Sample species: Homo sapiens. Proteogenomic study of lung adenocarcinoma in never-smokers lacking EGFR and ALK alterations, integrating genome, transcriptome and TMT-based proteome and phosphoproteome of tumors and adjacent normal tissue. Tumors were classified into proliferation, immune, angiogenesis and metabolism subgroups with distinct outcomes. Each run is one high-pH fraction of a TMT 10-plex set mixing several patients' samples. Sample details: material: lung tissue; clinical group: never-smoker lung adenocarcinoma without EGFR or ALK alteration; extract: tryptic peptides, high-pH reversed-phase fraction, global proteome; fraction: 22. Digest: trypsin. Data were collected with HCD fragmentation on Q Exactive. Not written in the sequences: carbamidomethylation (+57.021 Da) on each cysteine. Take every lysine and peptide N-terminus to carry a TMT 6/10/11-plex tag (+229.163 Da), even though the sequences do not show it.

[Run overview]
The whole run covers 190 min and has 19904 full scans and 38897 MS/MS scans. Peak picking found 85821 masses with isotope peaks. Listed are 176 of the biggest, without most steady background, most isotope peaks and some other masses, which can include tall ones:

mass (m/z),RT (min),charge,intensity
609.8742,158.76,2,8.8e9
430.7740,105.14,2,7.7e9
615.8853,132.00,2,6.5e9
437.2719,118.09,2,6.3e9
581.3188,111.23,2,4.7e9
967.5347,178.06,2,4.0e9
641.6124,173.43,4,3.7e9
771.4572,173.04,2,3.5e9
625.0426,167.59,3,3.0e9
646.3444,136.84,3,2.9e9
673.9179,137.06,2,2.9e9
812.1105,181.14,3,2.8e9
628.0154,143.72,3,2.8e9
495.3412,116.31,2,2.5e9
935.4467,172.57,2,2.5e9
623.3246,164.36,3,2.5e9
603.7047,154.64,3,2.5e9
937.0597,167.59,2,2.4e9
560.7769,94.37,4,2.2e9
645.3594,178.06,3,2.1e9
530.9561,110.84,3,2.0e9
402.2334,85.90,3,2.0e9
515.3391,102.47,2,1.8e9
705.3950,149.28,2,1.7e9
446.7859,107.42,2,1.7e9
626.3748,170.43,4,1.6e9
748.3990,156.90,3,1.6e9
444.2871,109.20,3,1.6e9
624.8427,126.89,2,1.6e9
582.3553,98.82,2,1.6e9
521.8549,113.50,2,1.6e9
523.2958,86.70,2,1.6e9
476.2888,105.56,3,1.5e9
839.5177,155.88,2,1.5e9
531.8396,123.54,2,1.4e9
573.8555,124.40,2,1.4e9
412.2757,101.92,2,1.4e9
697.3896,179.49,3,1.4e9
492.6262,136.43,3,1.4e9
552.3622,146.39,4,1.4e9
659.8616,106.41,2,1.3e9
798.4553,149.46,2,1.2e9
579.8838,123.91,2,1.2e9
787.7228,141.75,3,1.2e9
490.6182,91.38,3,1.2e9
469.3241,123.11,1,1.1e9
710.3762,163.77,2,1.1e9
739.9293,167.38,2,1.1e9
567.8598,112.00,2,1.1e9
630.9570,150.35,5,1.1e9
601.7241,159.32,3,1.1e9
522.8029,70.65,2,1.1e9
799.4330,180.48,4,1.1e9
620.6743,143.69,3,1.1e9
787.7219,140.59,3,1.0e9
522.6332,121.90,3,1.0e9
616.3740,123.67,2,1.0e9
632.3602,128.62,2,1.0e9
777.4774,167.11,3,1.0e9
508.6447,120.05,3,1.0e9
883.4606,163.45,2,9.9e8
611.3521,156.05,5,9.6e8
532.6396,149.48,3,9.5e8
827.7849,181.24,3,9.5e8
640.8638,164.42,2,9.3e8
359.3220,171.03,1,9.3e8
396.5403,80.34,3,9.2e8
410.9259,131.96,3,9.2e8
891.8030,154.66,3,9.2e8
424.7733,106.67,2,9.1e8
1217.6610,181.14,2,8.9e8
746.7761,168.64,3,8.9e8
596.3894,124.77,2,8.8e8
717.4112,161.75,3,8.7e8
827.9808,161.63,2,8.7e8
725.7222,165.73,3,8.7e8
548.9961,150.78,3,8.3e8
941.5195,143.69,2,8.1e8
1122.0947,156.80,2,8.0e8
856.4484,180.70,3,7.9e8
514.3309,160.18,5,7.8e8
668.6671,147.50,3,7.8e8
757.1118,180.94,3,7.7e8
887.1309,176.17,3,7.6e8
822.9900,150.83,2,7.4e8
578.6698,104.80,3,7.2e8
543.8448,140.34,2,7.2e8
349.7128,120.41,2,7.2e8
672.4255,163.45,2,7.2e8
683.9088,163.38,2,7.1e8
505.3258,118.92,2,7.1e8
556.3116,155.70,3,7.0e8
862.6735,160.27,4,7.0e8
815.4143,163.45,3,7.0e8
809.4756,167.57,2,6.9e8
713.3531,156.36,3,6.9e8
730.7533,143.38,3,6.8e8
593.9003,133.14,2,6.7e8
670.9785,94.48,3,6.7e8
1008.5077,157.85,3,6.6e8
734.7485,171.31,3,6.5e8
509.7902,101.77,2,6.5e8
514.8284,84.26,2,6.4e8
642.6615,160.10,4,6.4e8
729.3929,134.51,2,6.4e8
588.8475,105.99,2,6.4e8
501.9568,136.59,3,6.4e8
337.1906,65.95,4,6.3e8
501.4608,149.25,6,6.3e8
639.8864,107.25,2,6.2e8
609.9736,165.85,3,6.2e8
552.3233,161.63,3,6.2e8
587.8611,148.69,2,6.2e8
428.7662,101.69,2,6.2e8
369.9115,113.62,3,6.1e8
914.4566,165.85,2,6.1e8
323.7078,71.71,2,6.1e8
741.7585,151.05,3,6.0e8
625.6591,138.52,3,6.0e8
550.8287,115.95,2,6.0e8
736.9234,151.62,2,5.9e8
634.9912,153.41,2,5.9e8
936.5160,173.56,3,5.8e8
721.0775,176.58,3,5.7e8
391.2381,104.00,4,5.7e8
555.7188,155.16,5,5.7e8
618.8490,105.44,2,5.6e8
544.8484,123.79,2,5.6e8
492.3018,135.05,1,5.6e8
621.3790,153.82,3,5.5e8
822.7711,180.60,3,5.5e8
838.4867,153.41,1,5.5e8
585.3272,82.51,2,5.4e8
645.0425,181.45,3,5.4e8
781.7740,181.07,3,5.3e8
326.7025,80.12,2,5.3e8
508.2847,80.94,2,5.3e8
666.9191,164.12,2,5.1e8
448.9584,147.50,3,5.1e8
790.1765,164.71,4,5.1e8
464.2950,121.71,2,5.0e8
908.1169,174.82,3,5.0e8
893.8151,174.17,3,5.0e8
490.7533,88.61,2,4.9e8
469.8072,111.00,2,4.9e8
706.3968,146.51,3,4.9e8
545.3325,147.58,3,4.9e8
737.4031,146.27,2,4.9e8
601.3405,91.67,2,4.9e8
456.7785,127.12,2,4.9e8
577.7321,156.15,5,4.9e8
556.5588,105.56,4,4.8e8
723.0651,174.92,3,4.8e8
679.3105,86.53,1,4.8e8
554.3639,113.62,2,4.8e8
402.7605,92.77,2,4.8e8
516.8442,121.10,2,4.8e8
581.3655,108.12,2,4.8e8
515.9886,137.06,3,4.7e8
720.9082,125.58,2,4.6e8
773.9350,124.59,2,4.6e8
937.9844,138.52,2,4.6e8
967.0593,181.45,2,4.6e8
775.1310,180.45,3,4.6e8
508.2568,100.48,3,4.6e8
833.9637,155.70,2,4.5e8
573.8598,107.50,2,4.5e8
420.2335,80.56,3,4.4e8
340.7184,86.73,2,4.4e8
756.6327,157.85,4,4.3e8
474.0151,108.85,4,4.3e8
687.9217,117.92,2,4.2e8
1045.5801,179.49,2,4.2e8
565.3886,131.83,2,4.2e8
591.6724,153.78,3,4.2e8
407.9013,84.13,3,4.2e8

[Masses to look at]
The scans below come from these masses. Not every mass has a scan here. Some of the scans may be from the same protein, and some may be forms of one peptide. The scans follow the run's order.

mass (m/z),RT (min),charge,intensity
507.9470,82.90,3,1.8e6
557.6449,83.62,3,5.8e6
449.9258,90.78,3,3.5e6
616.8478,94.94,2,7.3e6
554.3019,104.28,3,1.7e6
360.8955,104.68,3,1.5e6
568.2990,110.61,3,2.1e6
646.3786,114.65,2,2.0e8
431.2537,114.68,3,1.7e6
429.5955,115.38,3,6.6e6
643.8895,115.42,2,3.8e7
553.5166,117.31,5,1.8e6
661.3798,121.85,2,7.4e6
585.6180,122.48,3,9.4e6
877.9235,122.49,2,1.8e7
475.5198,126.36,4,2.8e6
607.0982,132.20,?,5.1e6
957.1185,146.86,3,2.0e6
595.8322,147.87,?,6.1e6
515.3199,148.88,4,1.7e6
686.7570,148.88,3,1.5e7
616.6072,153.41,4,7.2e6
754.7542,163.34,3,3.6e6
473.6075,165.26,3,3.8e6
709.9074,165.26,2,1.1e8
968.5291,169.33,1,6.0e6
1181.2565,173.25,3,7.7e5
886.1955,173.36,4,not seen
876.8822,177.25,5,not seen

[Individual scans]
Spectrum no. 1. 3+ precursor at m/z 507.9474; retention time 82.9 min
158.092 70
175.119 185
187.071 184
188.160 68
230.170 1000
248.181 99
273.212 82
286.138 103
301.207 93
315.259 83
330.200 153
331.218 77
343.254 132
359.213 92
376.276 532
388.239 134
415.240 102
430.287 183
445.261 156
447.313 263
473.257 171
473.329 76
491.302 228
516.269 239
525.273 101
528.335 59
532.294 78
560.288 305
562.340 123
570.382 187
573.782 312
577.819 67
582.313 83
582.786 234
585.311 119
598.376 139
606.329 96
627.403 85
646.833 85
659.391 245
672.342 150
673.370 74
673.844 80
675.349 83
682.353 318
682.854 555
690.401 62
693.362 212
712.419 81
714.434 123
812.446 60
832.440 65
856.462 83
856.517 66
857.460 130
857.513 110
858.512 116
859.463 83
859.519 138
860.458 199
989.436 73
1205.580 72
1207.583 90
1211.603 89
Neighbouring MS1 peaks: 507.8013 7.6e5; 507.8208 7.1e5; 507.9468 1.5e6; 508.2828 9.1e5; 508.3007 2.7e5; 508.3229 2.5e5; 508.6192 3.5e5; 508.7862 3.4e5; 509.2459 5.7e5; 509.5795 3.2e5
Ranked matches:
1. ENSLRSDDK: 99%
From: Spectrin alpha chain, erythrocytic 1 (SPTA1, P02549)
Ion assignments: 376.276 -> y1; 491.302 -> y2; 606.329 -> y3; 693.362 -> y4; 582.313 -> y8(2+); 359.213 -> b1; 473.257 -> b2; 560.288 -> b3; 673.370 -> b4; 415.240 -> b5(2+); 516.269 -> b7(2+); 573.782 -> b8(2+); 675.349 -> y4-18; 832.440 -> y5-17; 812.446 -> b5-17; 331.218 -> a1; 445.261 -> a2; 532.294 -> a3; 230.170 -> tag ion

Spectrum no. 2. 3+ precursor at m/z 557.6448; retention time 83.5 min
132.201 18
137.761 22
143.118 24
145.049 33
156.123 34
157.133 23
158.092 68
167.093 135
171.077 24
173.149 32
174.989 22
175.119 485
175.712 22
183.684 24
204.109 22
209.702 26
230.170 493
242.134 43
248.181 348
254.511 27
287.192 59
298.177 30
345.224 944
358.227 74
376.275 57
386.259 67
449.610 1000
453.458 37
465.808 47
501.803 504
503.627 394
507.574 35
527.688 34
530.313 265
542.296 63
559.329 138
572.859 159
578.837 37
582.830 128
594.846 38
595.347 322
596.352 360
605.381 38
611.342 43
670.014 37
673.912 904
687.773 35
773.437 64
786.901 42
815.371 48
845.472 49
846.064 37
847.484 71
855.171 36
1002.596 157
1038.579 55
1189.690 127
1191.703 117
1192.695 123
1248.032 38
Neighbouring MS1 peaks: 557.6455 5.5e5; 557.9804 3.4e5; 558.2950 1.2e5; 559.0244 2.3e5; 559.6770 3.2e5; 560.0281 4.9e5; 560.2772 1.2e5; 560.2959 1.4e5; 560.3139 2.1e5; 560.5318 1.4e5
Ranked matches: unassigned

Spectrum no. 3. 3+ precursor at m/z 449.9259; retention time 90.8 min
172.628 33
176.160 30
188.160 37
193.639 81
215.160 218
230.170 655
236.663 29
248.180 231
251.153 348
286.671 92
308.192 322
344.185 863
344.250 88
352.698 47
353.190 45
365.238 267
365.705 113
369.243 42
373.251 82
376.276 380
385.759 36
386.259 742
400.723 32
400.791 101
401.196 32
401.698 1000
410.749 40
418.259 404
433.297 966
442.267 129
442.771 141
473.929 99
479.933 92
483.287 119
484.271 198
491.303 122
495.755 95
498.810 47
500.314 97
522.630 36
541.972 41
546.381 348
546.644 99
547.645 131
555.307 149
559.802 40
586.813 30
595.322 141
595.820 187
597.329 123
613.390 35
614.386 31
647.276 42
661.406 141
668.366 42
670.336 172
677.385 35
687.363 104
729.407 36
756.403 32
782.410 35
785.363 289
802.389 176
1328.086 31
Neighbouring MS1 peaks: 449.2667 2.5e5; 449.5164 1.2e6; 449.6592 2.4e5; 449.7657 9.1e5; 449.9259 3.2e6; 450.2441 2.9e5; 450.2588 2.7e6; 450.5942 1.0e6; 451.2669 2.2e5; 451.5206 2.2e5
Ranked matches:
1. RDADDLGK: 99%
From: Spectrin alpha chain, erythrocytic 1 (SPTA1, P02549)
Ion assignments: 376.276 -> y1; 433.297 -> y2; 546.381 -> y3; 661.406 -> y4; 193.639 -> b1(2+); 251.153 -> b2(2+); 286.671 -> b3(2+); 687.363 -> b4; 344.185 -> b4(2+); 802.389 -> b5; 401.698 -> b5(2+); 483.287 -> b2-18; 484.271 -> b2-17; 555.307 -> b3-17; 670.336 -> b4-17; 785.363 -> b5-17; 230.170 -> tag ion

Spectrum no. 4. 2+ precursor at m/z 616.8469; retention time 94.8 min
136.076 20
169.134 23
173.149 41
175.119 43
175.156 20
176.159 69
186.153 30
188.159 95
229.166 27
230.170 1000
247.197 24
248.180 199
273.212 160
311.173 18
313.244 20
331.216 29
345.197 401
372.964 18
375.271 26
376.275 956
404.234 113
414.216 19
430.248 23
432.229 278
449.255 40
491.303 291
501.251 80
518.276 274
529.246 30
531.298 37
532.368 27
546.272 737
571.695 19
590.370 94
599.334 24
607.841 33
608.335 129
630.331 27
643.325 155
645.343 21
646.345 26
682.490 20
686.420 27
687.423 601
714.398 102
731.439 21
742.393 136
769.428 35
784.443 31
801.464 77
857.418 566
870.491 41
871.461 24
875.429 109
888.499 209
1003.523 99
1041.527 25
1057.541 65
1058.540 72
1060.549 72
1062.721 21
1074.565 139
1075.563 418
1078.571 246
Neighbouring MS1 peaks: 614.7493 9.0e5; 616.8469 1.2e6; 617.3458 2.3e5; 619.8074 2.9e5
Ranked matches:
1. DSNPVDK: 99%
From: Dedicator of cytokinesis protein 7 (DOCK7, Q96N67) (or a close relative)
Ion assignments: 376.275 -> y1; 491.303 -> y2; 590.370 -> y3; 687.423 -> y4; 801.464 -> y5; 888.499 -> y6; 345.197 -> b1; 432.229 -> b2; 546.272 -> b3; 643.325 -> b4; 742.393 -> b5; 857.418 -> b6; 784.443 -> y5-17; 870.491 -> y6-18; 414.216 -> b2-18; 529.246 -> b3-17; 404.234 -> a2; 518.276 -> a3; 714.398 -> a5; 607.841 -> p-18(2+); 608.335 -> p-17(2+); 311.173 -> internal NPV; 230.170 -> tag ion

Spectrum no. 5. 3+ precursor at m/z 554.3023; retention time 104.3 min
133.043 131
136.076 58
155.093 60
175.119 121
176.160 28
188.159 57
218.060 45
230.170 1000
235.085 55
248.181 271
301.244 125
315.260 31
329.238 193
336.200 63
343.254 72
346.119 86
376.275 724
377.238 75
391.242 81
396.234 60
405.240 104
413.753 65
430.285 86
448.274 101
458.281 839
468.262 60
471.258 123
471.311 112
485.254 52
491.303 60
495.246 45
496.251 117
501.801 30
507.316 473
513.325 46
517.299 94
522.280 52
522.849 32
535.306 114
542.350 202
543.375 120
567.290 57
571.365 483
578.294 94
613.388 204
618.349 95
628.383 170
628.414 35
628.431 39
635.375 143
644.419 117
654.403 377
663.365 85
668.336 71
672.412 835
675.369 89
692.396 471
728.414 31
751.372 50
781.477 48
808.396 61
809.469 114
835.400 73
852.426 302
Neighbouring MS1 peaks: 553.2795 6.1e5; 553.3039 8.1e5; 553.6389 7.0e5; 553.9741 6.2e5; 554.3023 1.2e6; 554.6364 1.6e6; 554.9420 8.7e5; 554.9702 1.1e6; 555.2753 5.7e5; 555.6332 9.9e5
Ranked matches:
1. VEITHCGQMK: 99%
From: Protein argonaute-2 (AGO2, Q9UKV8)
Ion assignments: 376.275 -> y1; 507.316 -> y2; 635.375 -> y3; 692.396 -> y4; 852.426 -> y5; 495.246 -> y6(2+); 329.238 -> b1; 458.281 -> b2; 571.365 -> b3; 672.412 -> b4; 809.469 -> b5; 405.240 -> b5(2+); 485.254 -> b6(2+); 618.349 -> y3-17; 675.369 -> y4-17; 835.400 -> y5-17; 654.403 -> b4-18; 396.234 -> b5-18(2+); 301.244 -> a1; 430.285 -> a2; 543.375 -> a3; 644.419 -> a4; 781.477 -> a5; 218.060 -> internal CG; 346.119 -> internal CGQ; 133.043 -> immonium C(cam); 230.170 -> tag ion

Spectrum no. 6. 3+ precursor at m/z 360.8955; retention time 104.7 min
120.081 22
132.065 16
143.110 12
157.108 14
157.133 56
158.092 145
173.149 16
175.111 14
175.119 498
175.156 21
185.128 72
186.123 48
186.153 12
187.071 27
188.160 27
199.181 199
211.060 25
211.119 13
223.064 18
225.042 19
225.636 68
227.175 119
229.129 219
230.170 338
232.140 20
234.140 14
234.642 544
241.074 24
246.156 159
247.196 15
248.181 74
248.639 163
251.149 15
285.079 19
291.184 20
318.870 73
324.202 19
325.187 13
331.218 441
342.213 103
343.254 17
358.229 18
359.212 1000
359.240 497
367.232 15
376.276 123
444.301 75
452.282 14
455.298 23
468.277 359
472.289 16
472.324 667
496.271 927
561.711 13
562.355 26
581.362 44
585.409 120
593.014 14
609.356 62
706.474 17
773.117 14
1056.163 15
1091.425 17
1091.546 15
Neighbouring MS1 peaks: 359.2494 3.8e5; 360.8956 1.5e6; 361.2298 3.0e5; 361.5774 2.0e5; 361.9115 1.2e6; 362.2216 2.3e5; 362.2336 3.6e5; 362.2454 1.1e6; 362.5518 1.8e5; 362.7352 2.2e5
Ranked matches:
1. EHLLLAR: 99%
From: Elongation factor Tu, mitochondrial (TUFM, P49411)
Ion assignments: 175.119 -> y1; 246.156 -> y2; 359.240 -> y3; 472.324 -> y4; 585.409 -> y5; 359.212 -> b1; 496.271 -> b2; 248.639 -> b2(2+); 609.356 -> b3; 157.108 -> y1-18; 158.092 -> y1-17; 229.129 -> y2-17; 342.213 -> y3-17; 455.298 -> y4-17; 331.218 -> a1; 468.277 -> a2; 581.362 -> a3; 157.133 -> internal LA-28; 185.128 -> internal LA; 199.181 -> internal LL-28; 227.175 -> internal LL; 251.149 -> internal HL; 230.170 -> tag ion

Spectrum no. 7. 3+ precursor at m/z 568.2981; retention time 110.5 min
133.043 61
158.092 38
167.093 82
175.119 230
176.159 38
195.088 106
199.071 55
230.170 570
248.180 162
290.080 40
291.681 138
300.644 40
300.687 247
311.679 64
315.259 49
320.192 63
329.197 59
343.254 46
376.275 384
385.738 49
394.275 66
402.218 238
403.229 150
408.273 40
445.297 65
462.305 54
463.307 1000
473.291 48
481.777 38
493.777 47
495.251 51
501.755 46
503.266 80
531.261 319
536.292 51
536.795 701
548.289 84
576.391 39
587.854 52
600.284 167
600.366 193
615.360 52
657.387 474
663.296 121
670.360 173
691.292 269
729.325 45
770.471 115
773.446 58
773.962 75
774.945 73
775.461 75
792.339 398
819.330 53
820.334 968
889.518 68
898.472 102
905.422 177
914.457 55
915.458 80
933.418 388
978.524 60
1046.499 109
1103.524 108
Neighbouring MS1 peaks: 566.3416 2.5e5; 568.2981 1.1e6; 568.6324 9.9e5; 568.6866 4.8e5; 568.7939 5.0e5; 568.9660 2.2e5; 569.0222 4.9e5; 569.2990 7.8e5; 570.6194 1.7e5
Ranked matches:
1. GDECELLGHSK: 99%
From: Elongation factor Tu, mitochondrial (TUFM, P49411)
Ion assignments: 376.275 -> y1; 463.307 -> y2; 600.366 -> y3; 300.687 -> y3(2+); 657.387 -> y4; 329.197 -> y4(2+); 770.471 -> y5; 385.738 -> y5(2+); 402.218 -> b2; 531.261 -> b3; 691.292 -> b4; 820.334 -> b5; 933.418 -> b6; 1046.499 -> b7; 1103.524 -> b8; 445.297 -> y2-18; 291.681 -> y3-18(2+); 320.192 -> y4-18(2+); 503.266 -> a3; 663.296 -> a4; 792.339 -> a5; 905.422 -> a6; 167.093 -> internal GH-28; 195.088 -> internal GH; 290.080 -> internal EC; 133.043 -> immonium C(cam); 230.170 -> tag ion

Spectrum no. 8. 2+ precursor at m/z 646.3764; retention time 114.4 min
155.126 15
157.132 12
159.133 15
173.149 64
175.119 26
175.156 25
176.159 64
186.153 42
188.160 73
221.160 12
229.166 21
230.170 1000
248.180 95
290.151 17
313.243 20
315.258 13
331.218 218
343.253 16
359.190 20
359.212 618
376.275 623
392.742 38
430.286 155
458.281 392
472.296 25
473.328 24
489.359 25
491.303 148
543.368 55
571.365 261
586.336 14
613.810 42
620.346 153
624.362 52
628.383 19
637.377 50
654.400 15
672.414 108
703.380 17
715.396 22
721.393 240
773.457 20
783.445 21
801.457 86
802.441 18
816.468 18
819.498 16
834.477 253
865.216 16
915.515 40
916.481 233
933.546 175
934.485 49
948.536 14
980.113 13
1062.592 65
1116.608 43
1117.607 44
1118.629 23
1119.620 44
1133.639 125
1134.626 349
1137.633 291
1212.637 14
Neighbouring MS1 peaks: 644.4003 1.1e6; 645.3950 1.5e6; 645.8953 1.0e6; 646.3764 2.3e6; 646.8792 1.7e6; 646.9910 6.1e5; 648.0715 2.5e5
Ranked matches:
1. EVLTEDK: 99%
From: Ubiquitin-like modifier-activating enzyme 1 (UBA1, P22314)
Ion assignments: 376.275 -> y1; 491.303 -> y2; 620.346 -> y3; 721.393 -> y4; 834.477 -> y5; 933.546 -> y6; 359.212 -> b1; 458.281 -> b2; 571.365 -> b3; 672.414 -> b4; 801.457 -> b5; 916.481 -> b6; 703.380 -> y4-18; 816.468 -> y5-18; 654.400 -> b4-18; 783.445 -> b5-18; 331.218 -> a1; 430.286 -> a2; 543.368 -> a3; 773.457 -> a5; 637.377 -> p-18(2+); 230.170 -> tag ion

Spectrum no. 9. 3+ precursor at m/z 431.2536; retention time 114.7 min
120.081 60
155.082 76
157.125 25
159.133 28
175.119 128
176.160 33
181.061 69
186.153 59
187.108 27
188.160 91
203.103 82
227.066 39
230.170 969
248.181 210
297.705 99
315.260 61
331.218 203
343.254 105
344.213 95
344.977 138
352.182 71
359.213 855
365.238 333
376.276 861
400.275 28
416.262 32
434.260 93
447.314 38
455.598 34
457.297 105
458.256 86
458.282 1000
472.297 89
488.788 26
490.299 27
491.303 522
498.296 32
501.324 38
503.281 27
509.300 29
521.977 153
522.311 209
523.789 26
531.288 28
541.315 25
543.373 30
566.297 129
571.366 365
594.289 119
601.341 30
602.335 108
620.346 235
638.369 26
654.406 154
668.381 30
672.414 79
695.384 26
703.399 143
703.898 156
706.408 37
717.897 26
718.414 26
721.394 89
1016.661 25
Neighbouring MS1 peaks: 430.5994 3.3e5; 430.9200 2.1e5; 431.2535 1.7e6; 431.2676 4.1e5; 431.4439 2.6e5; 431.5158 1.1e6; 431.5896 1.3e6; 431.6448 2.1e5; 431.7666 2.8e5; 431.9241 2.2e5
The same neutral mass as scan 8, at another charge and at about the same time. Recurring here: scan 8's b1, b2, b3, b4, y1, y2, y3 and y4.
Ranked matches:
1. EVLTEDK: 99%
From: Ubiquitin-like modifier-activating enzyme 1 (UBA1, P22314)
Ion assignments: 376.276 -> y1; 491.303 -> y2; 620.346 -> y3; 721.394 -> y4; 359.213 -> b1; 458.282 -> b2; 571.366 -> b3; 672.414 -> b4; 602.335 -> y3-18; 654.406 -> b4-18; 331.218 -> a1; 543.373 -> a3; 230.170 -> tag ion

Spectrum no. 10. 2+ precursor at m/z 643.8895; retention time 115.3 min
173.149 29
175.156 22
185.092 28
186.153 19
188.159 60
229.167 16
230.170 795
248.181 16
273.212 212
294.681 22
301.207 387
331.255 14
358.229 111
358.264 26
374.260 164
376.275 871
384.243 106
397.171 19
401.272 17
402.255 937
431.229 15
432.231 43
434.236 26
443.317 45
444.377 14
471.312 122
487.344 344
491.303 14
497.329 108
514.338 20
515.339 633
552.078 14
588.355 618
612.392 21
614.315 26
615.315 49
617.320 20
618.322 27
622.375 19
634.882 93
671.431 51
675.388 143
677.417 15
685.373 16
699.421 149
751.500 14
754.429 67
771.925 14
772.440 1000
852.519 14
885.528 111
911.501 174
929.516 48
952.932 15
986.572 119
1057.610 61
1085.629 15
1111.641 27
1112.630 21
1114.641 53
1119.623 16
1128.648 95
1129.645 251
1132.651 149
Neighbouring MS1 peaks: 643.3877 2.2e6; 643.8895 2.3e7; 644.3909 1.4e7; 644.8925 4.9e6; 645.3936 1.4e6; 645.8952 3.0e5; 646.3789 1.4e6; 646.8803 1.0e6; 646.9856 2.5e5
Ranked matches:
1. ATLPSPDK: 99%
From: Ubiquitin-like modifier-activating enzyme 1 (UBA1, P22314)
Ion assignments: 376.275 -> y1; 491.303 -> y2; 588.355 -> y3; 675.388 -> y4; 772.440 -> y5; 885.528 -> y6; 986.572 -> y7; 301.207 -> b1; 402.255 -> b2; 515.339 -> b3; 612.392 -> b4; 699.421 -> b5; 911.501 -> b7; 358.264 -> y1-18; 754.429 -> y5-18; 384.243 -> b2-18; 497.329 -> b3-18; 273.212 -> a1; 374.260 -> a2; 487.344 -> a3; 671.431 -> a5; 634.882 -> p-18(2+); 185.092 -> internal PS; 397.171 -> internal PSPD; 230.170 -> tag ion

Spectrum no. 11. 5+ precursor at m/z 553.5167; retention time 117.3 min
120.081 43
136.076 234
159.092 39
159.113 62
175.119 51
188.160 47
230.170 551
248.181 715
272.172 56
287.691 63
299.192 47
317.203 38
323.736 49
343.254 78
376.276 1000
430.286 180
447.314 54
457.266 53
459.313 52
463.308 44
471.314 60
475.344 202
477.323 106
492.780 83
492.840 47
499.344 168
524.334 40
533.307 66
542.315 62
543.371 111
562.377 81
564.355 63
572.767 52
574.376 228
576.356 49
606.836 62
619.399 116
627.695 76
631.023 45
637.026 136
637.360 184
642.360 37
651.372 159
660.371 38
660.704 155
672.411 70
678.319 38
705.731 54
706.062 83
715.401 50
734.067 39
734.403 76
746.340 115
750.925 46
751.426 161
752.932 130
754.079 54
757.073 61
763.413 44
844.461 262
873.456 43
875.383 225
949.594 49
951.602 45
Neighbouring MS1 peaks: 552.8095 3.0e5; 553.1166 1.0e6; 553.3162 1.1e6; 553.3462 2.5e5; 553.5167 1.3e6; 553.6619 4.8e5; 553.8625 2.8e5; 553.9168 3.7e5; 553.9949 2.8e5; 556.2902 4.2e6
Ranked matches: no confident match

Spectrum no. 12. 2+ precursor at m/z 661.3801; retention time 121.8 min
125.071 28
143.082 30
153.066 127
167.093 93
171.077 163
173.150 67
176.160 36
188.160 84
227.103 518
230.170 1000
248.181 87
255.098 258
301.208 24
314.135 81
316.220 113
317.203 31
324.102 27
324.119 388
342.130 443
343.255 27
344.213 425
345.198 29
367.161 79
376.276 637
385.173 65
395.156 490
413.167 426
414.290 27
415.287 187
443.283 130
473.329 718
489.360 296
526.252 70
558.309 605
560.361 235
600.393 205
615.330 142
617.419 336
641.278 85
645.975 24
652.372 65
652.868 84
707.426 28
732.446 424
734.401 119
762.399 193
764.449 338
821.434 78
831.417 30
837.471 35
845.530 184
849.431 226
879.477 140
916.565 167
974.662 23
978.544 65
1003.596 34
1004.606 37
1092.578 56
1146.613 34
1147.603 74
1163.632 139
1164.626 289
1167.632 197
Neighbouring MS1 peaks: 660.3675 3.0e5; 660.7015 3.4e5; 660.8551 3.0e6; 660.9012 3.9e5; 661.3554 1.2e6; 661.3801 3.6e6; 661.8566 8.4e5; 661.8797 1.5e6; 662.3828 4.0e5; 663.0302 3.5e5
Ranked matches:
1. NVDGFSPK: 99%
From: CCA tRNA nucleotidyltransferase 1, mitochondrial (TRNT1, Q96Q11)
Ion assignments: 376.276 -> y1; 473.329 -> y2; 560.361 -> y3; 707.426 -> y4; 764.449 -> y5; 879.477 -> y6; 978.544 -> y7; 344.213 -> b1; 443.283 -> b2; 558.309 -> b3; 615.330 -> b4; 762.399 -> b5; 849.431 -> b6; 831.417 -> b6-18; 316.220 -> a1; 415.287 -> a2; 734.401 -> a5; 821.434 -> a6; 652.372 -> p-18(2+); 652.868 -> p-17(2+); 230.170 -> tag ion

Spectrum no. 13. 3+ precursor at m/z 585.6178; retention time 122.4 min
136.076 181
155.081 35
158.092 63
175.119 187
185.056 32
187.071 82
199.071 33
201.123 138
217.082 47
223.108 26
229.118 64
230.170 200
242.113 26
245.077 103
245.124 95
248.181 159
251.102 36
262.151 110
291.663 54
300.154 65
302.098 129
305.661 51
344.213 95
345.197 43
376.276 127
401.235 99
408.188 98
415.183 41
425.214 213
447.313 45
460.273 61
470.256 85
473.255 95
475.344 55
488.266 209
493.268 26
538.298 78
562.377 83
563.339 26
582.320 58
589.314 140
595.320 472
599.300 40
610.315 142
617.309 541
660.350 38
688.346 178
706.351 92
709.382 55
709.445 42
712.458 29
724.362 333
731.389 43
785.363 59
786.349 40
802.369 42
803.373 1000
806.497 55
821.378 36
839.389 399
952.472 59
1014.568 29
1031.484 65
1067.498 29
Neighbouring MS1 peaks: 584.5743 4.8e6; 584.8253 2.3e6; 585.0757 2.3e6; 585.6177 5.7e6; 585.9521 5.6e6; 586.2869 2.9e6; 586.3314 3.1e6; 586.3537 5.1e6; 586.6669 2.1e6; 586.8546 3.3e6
Ranked matches:
1. NGSEADIDEGLYSR: 99%
From: Ubiquitin-like modifier-activating enzyme 1 (UBA1, P22314)
Ion assignments: 175.119 -> y1; 262.151 -> y2; 425.214 -> y3; 538.298 -> y4; 595.320 -> y5; 724.362 -> y6; 839.389 -> y7; 952.472 -> y8; 1067.498 -> y9; 344.213 -> b1; 401.235 -> b2; 488.266 -> b3; 617.309 -> b4; 688.346 -> b5; 803.373 -> b6; 1031.484 -> b8; 158.092 -> y1-17; 245.124 -> y2-17; 408.188 -> y3-17; 706.351 -> y6-18; 821.378 -> y7-18; 470.256 -> b3-18; 599.300 -> b4-18; 785.363 -> b6-18; 786.349 -> b6-17; 460.273 -> a3; 589.314 -> a4; 660.350 -> a5; 187.071 -> internal AD; 199.071 -> internal SE-18; 201.123 -> internal DI-28; 217.082 -> internal SE; 223.108 -> internal YS-28; 229.118 -> internal DI; 245.077 -> internal DE; 251.102 -> internal YS; 300.154 -> internal ADI; 302.098 -> internal DEG; 415.183 -> internal ADID; 136.076 -> immonium Y; 230.170 -> tag ion

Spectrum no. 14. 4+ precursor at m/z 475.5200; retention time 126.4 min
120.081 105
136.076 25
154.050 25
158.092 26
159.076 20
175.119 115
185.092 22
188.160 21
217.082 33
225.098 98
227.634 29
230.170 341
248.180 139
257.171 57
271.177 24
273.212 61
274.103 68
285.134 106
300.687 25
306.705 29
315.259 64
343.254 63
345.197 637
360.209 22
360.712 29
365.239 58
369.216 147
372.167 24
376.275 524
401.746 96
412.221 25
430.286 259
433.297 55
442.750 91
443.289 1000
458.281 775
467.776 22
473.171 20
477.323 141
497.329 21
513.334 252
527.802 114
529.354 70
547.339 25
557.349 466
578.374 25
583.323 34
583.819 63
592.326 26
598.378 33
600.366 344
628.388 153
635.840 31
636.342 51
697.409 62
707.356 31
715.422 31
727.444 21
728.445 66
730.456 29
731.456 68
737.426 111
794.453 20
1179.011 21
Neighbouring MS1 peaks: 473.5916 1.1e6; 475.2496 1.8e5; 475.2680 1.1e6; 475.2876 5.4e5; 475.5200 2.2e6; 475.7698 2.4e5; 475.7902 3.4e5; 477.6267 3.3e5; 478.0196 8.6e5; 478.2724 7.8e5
Ranked matches:
1. DLVASEGLFHSHK with an M+1 precursor: 99%
From: Spectrin alpha chain, erythrocytic 1 (SPTA1, P02549)
Ion assignments: 376.275 -> y1; 513.334 -> y2; 257.171 -> y2(2+); 600.366 -> y3; 300.687 -> y3(2+); 737.426 -> y4; 369.216 -> y4(2+); 442.750 -> y5(2+); 527.802 -> y7(2+); 592.326 -> y8(2+); 635.840 -> y9(2+); 345.197 -> b1; 458.281 -> b2; 557.349 -> b3; 628.388 -> b4; 715.422 -> b5; 360.209 -> y4-18(2+); 583.323 -> y8-18(2+); 697.409 -> b5-18; 430.286 -> a2; 529.354 -> a3; 159.076 -> internal AS; 217.082 -> internal SE; 225.098 -> internal HS; 274.103 -> internal SEG; 285.134 -> internal FH; 372.167 -> internal FHS; 120.081 -> immonium F; 230.170 -> tag ion; 360.712 -> y4-18(2+) M+1; 583.819 -> y8-18(2+) M+1; 636.342 -> y9(2+) M+1

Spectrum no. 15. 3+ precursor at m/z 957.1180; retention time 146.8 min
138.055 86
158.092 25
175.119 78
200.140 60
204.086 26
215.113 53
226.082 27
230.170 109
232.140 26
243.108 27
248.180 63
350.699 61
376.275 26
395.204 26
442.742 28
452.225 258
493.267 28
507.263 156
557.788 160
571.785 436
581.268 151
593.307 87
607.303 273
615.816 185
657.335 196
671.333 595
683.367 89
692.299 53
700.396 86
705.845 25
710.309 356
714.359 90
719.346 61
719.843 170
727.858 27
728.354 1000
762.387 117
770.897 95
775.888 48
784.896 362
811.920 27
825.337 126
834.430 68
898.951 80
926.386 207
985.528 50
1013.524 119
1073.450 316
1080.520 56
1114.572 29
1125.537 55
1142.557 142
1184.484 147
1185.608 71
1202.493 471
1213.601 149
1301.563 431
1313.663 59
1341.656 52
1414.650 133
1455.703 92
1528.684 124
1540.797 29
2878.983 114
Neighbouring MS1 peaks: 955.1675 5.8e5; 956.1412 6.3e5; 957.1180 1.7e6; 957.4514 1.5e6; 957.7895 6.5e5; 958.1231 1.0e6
Ranked matches:
1. ARENPSEEAQNLVEFTDEEGYGR: 99%
From: Splicing factor 3A subunit 3 (SF3A3, Q12874)
Ion assignments: 175.119 -> y1; 232.140 -> y2; 395.204 -> y3; 452.225 -> y4; 581.268 -> y5; 710.309 -> y6; 825.337 -> y7; 926.386 -> y8; 1073.450 -> y9; 1202.493 -> y10; 1301.563 -> y11; 1414.650 -> y12; 1528.684 -> y13; 700.396 -> b4; 350.699 -> b4(2+); 442.742 -> b6(2+); 1013.524 -> b7; 507.263 -> b7(2+); 1142.557 -> b8; 571.785 -> b8(2+); 1213.601 -> b9; 607.303 -> b9(2+); 1341.656 -> b10; 671.333 -> b10(2+); 1455.703 -> b11; 728.354 -> b11(2+); 784.896 -> b12(2+); 834.430 -> b13(2+); 898.951 -> b14(2+); 1080.520 -> b17(2+); 158.092 -> y1-17; 215.113 -> y2-17; 692.299 -> y6-18; 1184.484 -> y10-18; 683.367 -> b4-17; 1125.537 -> b8-17; 719.346 -> b11-18(2+); 719.843 -> b11-17(2+); 775.888 -> b12-18(2+); 985.528 -> a7; 1114.572 -> a8; 1185.608 -> a9; 1313.663 -> a10; 243.108 -> internal QN; 230.170 -> tag ion

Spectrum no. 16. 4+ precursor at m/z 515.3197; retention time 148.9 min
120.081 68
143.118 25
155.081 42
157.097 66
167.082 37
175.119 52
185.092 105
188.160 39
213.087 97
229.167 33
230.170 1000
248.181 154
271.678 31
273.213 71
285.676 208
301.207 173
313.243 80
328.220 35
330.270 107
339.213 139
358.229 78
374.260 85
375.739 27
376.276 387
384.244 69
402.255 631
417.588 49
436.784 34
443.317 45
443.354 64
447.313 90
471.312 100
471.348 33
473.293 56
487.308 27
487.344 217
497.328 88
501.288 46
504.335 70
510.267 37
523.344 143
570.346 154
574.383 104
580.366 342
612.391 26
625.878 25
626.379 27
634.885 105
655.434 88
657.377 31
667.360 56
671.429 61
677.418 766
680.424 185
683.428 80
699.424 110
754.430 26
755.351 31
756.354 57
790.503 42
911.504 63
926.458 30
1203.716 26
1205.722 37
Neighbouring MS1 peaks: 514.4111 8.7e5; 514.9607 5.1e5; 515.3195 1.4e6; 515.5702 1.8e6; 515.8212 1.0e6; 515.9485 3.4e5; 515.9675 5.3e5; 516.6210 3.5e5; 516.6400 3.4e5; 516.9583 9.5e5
Against scan 10, the neutral mass is about 771.49 Da heavier. Shared peaks include that scan's b1, b2, b4, b5, b7 and y1.
Ranked matches:
1. ATLPSPDKLPGFK: 99%
From: Ubiquitin-like modifier-activating enzyme 1 (UBA1, P22314)
Ion assignments: 376.276 -> y1; 523.344 -> y2; 580.366 -> y3; 677.418 -> y4; 339.213 -> y4(2+); 790.503 -> y5; 574.383 -> y6(2+); 680.424 -> y8(2+); 301.207 -> b1; 402.255 -> b2; 612.391 -> b4; 699.424 -> b5; 911.504 -> b7; 634.885 -> b8(2+); 384.244 -> b2-18; 497.328 -> b3-18; 625.878 -> b8-18(2+); 273.213 -> a1; 374.260 -> a2; 487.344 -> a3; 671.429 -> a5; 155.081 -> internal PG; 157.097 -> internal PS-28; 167.082 -> internal PS-18; 185.092 -> internal PS; 213.087 -> internal PD; 443.354 -> internal KL-28; 471.348 -> internal KL; 473.293 -> internal DK; 570.346 -> internal PDK; 657.377 -> internal SPDK; 683.428 -> internal PDKL; 754.430 -> internal PSPDK; 120.081 -> immonium F; 230.170 -> tag ion; 626.379 -> b8-18(2+) M+1

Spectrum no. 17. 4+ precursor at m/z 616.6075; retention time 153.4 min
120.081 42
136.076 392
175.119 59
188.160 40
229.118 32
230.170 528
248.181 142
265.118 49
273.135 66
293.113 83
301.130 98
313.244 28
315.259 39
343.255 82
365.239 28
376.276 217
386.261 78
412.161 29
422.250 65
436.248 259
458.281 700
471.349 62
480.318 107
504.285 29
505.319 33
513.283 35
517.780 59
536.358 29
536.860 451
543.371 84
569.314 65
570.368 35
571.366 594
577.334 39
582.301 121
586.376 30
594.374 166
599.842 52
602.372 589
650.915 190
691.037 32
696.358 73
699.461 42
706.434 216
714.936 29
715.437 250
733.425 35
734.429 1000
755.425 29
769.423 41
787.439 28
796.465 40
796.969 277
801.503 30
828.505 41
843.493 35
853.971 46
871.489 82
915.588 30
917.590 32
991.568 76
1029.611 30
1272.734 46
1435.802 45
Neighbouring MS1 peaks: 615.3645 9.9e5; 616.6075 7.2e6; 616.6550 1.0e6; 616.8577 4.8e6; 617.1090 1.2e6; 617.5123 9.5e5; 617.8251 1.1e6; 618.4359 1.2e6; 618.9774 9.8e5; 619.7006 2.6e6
Ranked matches:
1. IDIYHYELDIKPEK: 99%
From: Protein argonaute-2 (AGO2, Q9UKV8)
Ion assignments: 376.276 -> y1; 505.319 -> y2; 602.372 -> y3; 480.318 -> y4(2+); 536.860 -> y5(2+); 594.374 -> y6(2+); 650.915 -> y7(2+); 715.437 -> y8(2+); 796.969 -> y9(2+); 577.334 -> y10(3+); 343.255 -> b1; 458.281 -> b2; 571.366 -> b3; 734.429 -> b4; 871.489 -> b5; 436.248 -> b5(2+); 517.780 -> b6(2+); 582.301 -> b7(2+); 696.358 -> b9(2+); 706.434 -> y8-18(2+); 315.259 -> a1; 543.371 -> a3; 843.493 -> a5; 229.118 -> internal DI; 265.118 -> internal YE-28; 273.135 -> internal YH-28; 293.113 -> internal YE; 301.130 -> internal YH; 471.349 -> internal IK; 586.376 -> internal DIK; 699.461 -> internal LDIK; 136.076 -> immonium Y; 230.170 -> tag ion

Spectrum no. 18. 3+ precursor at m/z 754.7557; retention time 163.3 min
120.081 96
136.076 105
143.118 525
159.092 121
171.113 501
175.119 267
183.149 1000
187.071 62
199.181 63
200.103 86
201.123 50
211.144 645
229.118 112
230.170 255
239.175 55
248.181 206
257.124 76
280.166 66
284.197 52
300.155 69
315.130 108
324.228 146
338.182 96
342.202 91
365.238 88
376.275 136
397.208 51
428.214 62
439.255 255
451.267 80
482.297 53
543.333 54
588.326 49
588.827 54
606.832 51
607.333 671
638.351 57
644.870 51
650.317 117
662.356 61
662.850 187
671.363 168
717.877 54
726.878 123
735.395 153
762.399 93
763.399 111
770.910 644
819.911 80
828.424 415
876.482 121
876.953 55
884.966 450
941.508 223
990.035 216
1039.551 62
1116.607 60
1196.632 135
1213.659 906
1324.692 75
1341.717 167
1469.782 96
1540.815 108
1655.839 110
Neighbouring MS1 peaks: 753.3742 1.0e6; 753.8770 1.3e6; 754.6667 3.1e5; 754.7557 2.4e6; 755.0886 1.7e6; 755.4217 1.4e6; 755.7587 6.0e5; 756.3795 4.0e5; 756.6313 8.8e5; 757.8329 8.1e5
Ranked matches: no peptide assigned

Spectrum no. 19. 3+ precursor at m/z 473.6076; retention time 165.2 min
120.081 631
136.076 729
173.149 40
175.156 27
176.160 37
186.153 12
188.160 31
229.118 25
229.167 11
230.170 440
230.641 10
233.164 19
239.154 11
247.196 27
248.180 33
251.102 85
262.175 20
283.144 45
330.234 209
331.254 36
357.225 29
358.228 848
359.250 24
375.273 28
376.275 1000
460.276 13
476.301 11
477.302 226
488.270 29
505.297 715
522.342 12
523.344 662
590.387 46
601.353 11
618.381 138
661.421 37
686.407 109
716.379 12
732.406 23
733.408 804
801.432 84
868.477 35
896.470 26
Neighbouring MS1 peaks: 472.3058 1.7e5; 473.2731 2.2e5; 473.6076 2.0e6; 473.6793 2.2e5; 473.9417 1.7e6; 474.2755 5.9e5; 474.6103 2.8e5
Ranked matches:
1. QFLDYFK: 99%
From: Ubiquitin-like modifier-activating enzyme 1 (UBA1, P22314)
Ion assignments: 376.275 -> y1; 523.344 -> y2; 262.175 -> y2(2+); 686.407 -> y3; 801.432 -> y4; 358.228 -> b1; 505.297 -> b2; 618.381 -> b3; 733.408 -> b4; 896.470 -> b5; 359.250 -> y1-17; 488.270 -> b2-17; 601.353 -> b3-17; 716.379 -> b4-17; 330.234 -> a1; 477.302 -> a2; 590.387 -> a3; 868.477 -> a5; 229.118 -> internal LD; 120.081 -> immonium F; 136.076 -> immonium Y; 230.170 -> tag ion

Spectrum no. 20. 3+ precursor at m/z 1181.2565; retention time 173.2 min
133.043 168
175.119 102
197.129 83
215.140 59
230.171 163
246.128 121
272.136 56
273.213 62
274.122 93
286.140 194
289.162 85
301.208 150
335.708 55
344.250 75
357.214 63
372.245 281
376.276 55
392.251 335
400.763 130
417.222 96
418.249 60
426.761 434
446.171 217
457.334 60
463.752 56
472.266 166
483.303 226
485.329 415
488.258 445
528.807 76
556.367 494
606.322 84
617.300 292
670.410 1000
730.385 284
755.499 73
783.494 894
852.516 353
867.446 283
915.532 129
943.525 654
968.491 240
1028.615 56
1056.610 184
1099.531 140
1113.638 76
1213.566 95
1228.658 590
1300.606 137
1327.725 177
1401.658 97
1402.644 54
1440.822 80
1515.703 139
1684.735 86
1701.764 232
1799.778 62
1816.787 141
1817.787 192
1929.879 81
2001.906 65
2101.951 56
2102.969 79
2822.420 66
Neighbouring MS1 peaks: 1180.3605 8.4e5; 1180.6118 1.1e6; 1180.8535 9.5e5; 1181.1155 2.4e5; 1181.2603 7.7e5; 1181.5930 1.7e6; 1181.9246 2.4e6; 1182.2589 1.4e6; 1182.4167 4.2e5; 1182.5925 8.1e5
Ranked matches:
1. AALANLCIGDVITAIDGENTSNMTHLEAQNR: 99%
From: PDZ and LIM domain protein 1 (PDLIM1, O00151)
Ion assignments: 175.119 -> y1; 289.162 -> y2; 417.222 -> y3; 488.258 -> y4; 617.300 -> y5; 730.385 -> y6; 867.446 -> y7; 968.491 -> y8; 1099.531 -> y9; 1213.566 -> y10; 1300.606 -> y11; 1401.658 -> y12; 1515.703 -> y13; 1701.764 -> y15; 1816.787 -> y16; 1929.879 -> y17; 2101.951 -> y19; 301.208 -> b1; 372.245 -> b2; 485.329 -> b3; 556.367 -> b4; 670.410 -> b5; 783.494 -> b6; 943.525 -> b7; 1056.610 -> b8; 1113.638 -> b9; 1228.658 -> b10; 1327.725 -> b11; 1440.822 -> b12; 272.136 -> y2-17; 1684.735 -> y15-17; 1799.778 -> y16-17; 273.213 -> a1; 344.250 -> a2; 457.334 -> a3; 755.499 -> a6; 915.532 -> a7; 1028.615 -> a8; 197.129 -> internal IT-18; 215.140 -> internal IT; 246.128 -> internal LC-28; 274.122 -> internal LC; 286.140 -> internal IGD; 446.171 -> internal CIGD; 133.043 -> immonium C(cam); 230.171 -> tag ion; 1817.787 -> y16 M+1; 2102.969 -> y19 M+1

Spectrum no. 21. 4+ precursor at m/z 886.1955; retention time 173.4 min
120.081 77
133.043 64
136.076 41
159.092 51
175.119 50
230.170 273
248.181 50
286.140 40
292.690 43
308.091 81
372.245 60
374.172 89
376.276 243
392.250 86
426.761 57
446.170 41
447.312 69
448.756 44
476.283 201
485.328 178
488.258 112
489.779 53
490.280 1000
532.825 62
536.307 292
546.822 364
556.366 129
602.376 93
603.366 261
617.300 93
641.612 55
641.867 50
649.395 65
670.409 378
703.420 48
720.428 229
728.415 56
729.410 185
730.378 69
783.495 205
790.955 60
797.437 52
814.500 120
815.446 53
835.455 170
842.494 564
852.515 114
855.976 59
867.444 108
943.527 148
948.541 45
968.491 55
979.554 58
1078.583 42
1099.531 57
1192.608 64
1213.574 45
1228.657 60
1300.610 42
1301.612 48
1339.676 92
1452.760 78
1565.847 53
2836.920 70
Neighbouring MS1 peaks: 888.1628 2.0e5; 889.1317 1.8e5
Same neutral mass as scan 20, at another charge and at about the same time. Recurring here: that scan's y4, y5, y6, y7, y8, y9, y10 and y11.
Ranked matches:
1. AALANLCIGDVITAIDGENTSNMTHLEAQNR: 99%
From: PDZ and LIM domain protein 1 (PDLIM1, O00151)
Ion assignments: 175.119 -> y1; 488.258 -> y4; 617.300 -> y5; 730.378 -> y6; 867.444 -> y7; 968.491 -> y8; 1099.531 -> y9; 1213.574 -> y10; 1300.610 -> y11; 372.245 -> b2; 485.328 -> b3; 556.366 -> b4; 670.409 -> b5; 783.495 -> b6; 943.527 -> b7; 1228.657 -> b10; 286.140 -> internal IGD; 446.170 -> internal CIGD; 133.043 -> immonium C(cam); 230.170 -> tag ion; 1301.612 -> y11 M+1

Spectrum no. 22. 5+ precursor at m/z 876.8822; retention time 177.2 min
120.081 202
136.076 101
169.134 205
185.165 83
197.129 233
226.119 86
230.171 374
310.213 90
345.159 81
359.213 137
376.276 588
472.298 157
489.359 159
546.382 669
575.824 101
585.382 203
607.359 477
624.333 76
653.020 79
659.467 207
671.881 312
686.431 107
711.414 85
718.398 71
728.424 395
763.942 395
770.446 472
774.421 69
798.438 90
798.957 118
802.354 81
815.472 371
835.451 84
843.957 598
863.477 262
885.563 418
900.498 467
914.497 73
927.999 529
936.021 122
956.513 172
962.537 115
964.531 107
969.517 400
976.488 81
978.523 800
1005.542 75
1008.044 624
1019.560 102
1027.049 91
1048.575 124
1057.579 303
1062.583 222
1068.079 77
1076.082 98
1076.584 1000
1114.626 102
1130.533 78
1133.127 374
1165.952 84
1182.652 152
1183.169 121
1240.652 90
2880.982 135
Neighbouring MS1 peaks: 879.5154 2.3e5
Ranked matches:
1. ELLTEFGYKGEETPVIVGSALCALEGRDPELGLK with an M+2 precursor: 99%
From: Elongation factor Tu, mitochondrial (TUFM, P49411)
Ion assignments: 376.276 -> y1; 489.359 -> y2; 546.382 -> y3; 659.467 -> y4; 885.563 -> y6; 607.359 -> y9(2+); 671.881 -> y10(2+); 728.424 -> y11(2+); 763.942 -> y12(2+); 843.957 -> y13(2+); 900.498 -> y14(2+); 936.021 -> y15(2+); 1008.044 -> y17(2+); 1057.579 -> y18(2+); 359.213 -> b1; 472.298 -> b2; 585.382 -> b3; 686.431 -> b4; 815.472 -> b5; 962.537 -> b6; 1019.560 -> b7; 770.446 -> b9(2+); 798.957 -> b10(2+); 863.477 -> b11(2+); 927.999 -> b12(2+); 978.523 -> b13(2+); 1027.049 -> b14(2+); 1076.584 -> b15(2+); 1133.127 -> b16(2+); 1182.652 -> b17(2+); 1240.652 -> b30(3+); 835.451 -> y13-17(2+); 1048.575 -> y18-18(2+); 969.517 -> b13-18(2+); 1068.079 -> b15-17(2+); 169.134 -> internal PV-28; 197.129 -> internal PV; 310.213 -> internal PVI; 345.159 -> internal ALC; 120.081 -> immonium F; 136.076 -> immonium Y; 230.171 -> tag ion

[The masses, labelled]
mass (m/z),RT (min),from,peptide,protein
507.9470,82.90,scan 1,ENSLRSDDK,SPTA1
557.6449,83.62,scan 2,not assigned,-
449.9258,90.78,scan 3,RDADDLGK,SPTA1
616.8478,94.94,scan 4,DSNPVDK,DOCK7 (or a close relative)
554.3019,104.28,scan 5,VEITHCGQMK,AGO2
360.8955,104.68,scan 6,EHLLLAR,TUFM
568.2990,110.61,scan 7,GDECELLGHSK,TUFM
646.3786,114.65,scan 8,EVLTEDK,UBA1
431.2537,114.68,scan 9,EVLTEDK,UBA1
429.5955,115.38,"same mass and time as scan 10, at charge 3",ATLPSPDK,UBA1
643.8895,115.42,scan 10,ATLPSPDK,UBA1
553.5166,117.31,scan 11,not assigned,-
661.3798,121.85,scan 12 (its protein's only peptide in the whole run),NVDGFSPK,TRNT1 (rests on one peptide)
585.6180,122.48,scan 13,NGSEADIDEGLYSR,UBA1
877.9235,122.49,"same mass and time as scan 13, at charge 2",NGSEADIDEGLYSR,UBA1
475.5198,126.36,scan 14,DLVASEGLFHSHK with an M+1 precursor,SPTA1
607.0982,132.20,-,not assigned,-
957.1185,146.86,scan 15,ARENPSEEAQNLVEFTDEEGYGR,SF3A3
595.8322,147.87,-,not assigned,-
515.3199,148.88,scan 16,ATLPSPDKLPGFK,UBA1
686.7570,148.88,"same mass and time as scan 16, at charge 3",ATLPSPDKLPGFK,UBA1
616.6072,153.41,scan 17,IDIYHYELDIKPEK,AGO2
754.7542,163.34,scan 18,not assigned,-
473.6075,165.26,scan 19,QFLDYFK,UBA1
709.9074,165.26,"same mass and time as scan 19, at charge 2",QFLDYFK,UBA1
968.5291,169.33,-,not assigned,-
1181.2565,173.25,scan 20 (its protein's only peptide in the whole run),AALANLCIGDVITAIDGENTSNMTHLEAQNR,PDLIM1 (rests on one peptide)
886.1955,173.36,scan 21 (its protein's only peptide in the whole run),AALANLCIGDVITAIDGENTSNMTHLEAQNR,PDLIM1 (rests on one peptide)
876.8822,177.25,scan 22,ELLTEFGYKGEETPVIVGSALCALEGRDPELGLK with an M+2 precursor,TUFM

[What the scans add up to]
- Scans 1, 3 and 14: 3 peptides of Spectrin alpha chain, erythrocytic 1 (SPTA1, P02549). These scans cover residues 60-67, 295-307 and 1415-1423 of its 2419 residues.
- Scans 5 and 17: 2 peptides of Protein argonaute-2 (AGO2, Q9UKV8). These scans cover residues 52-65 and 267-276 of its 859 residues.
- Scans 6, 7 and 22: 3 peptides of Elongation factor Tu, mitochondrial (TUFM, P49411). These scans cover residues 166-172, 204-237 and 290-300 of its 455 residues.
- Scans 8, 9, 10, 13, 16 and 19: 5 peptides of Ubiquitin-like modifier-activating enzyme 1 (UBA1, P22314). These scans cover residues 44-57, 437-443, 831-843 and 974-980 of its 1058 residues.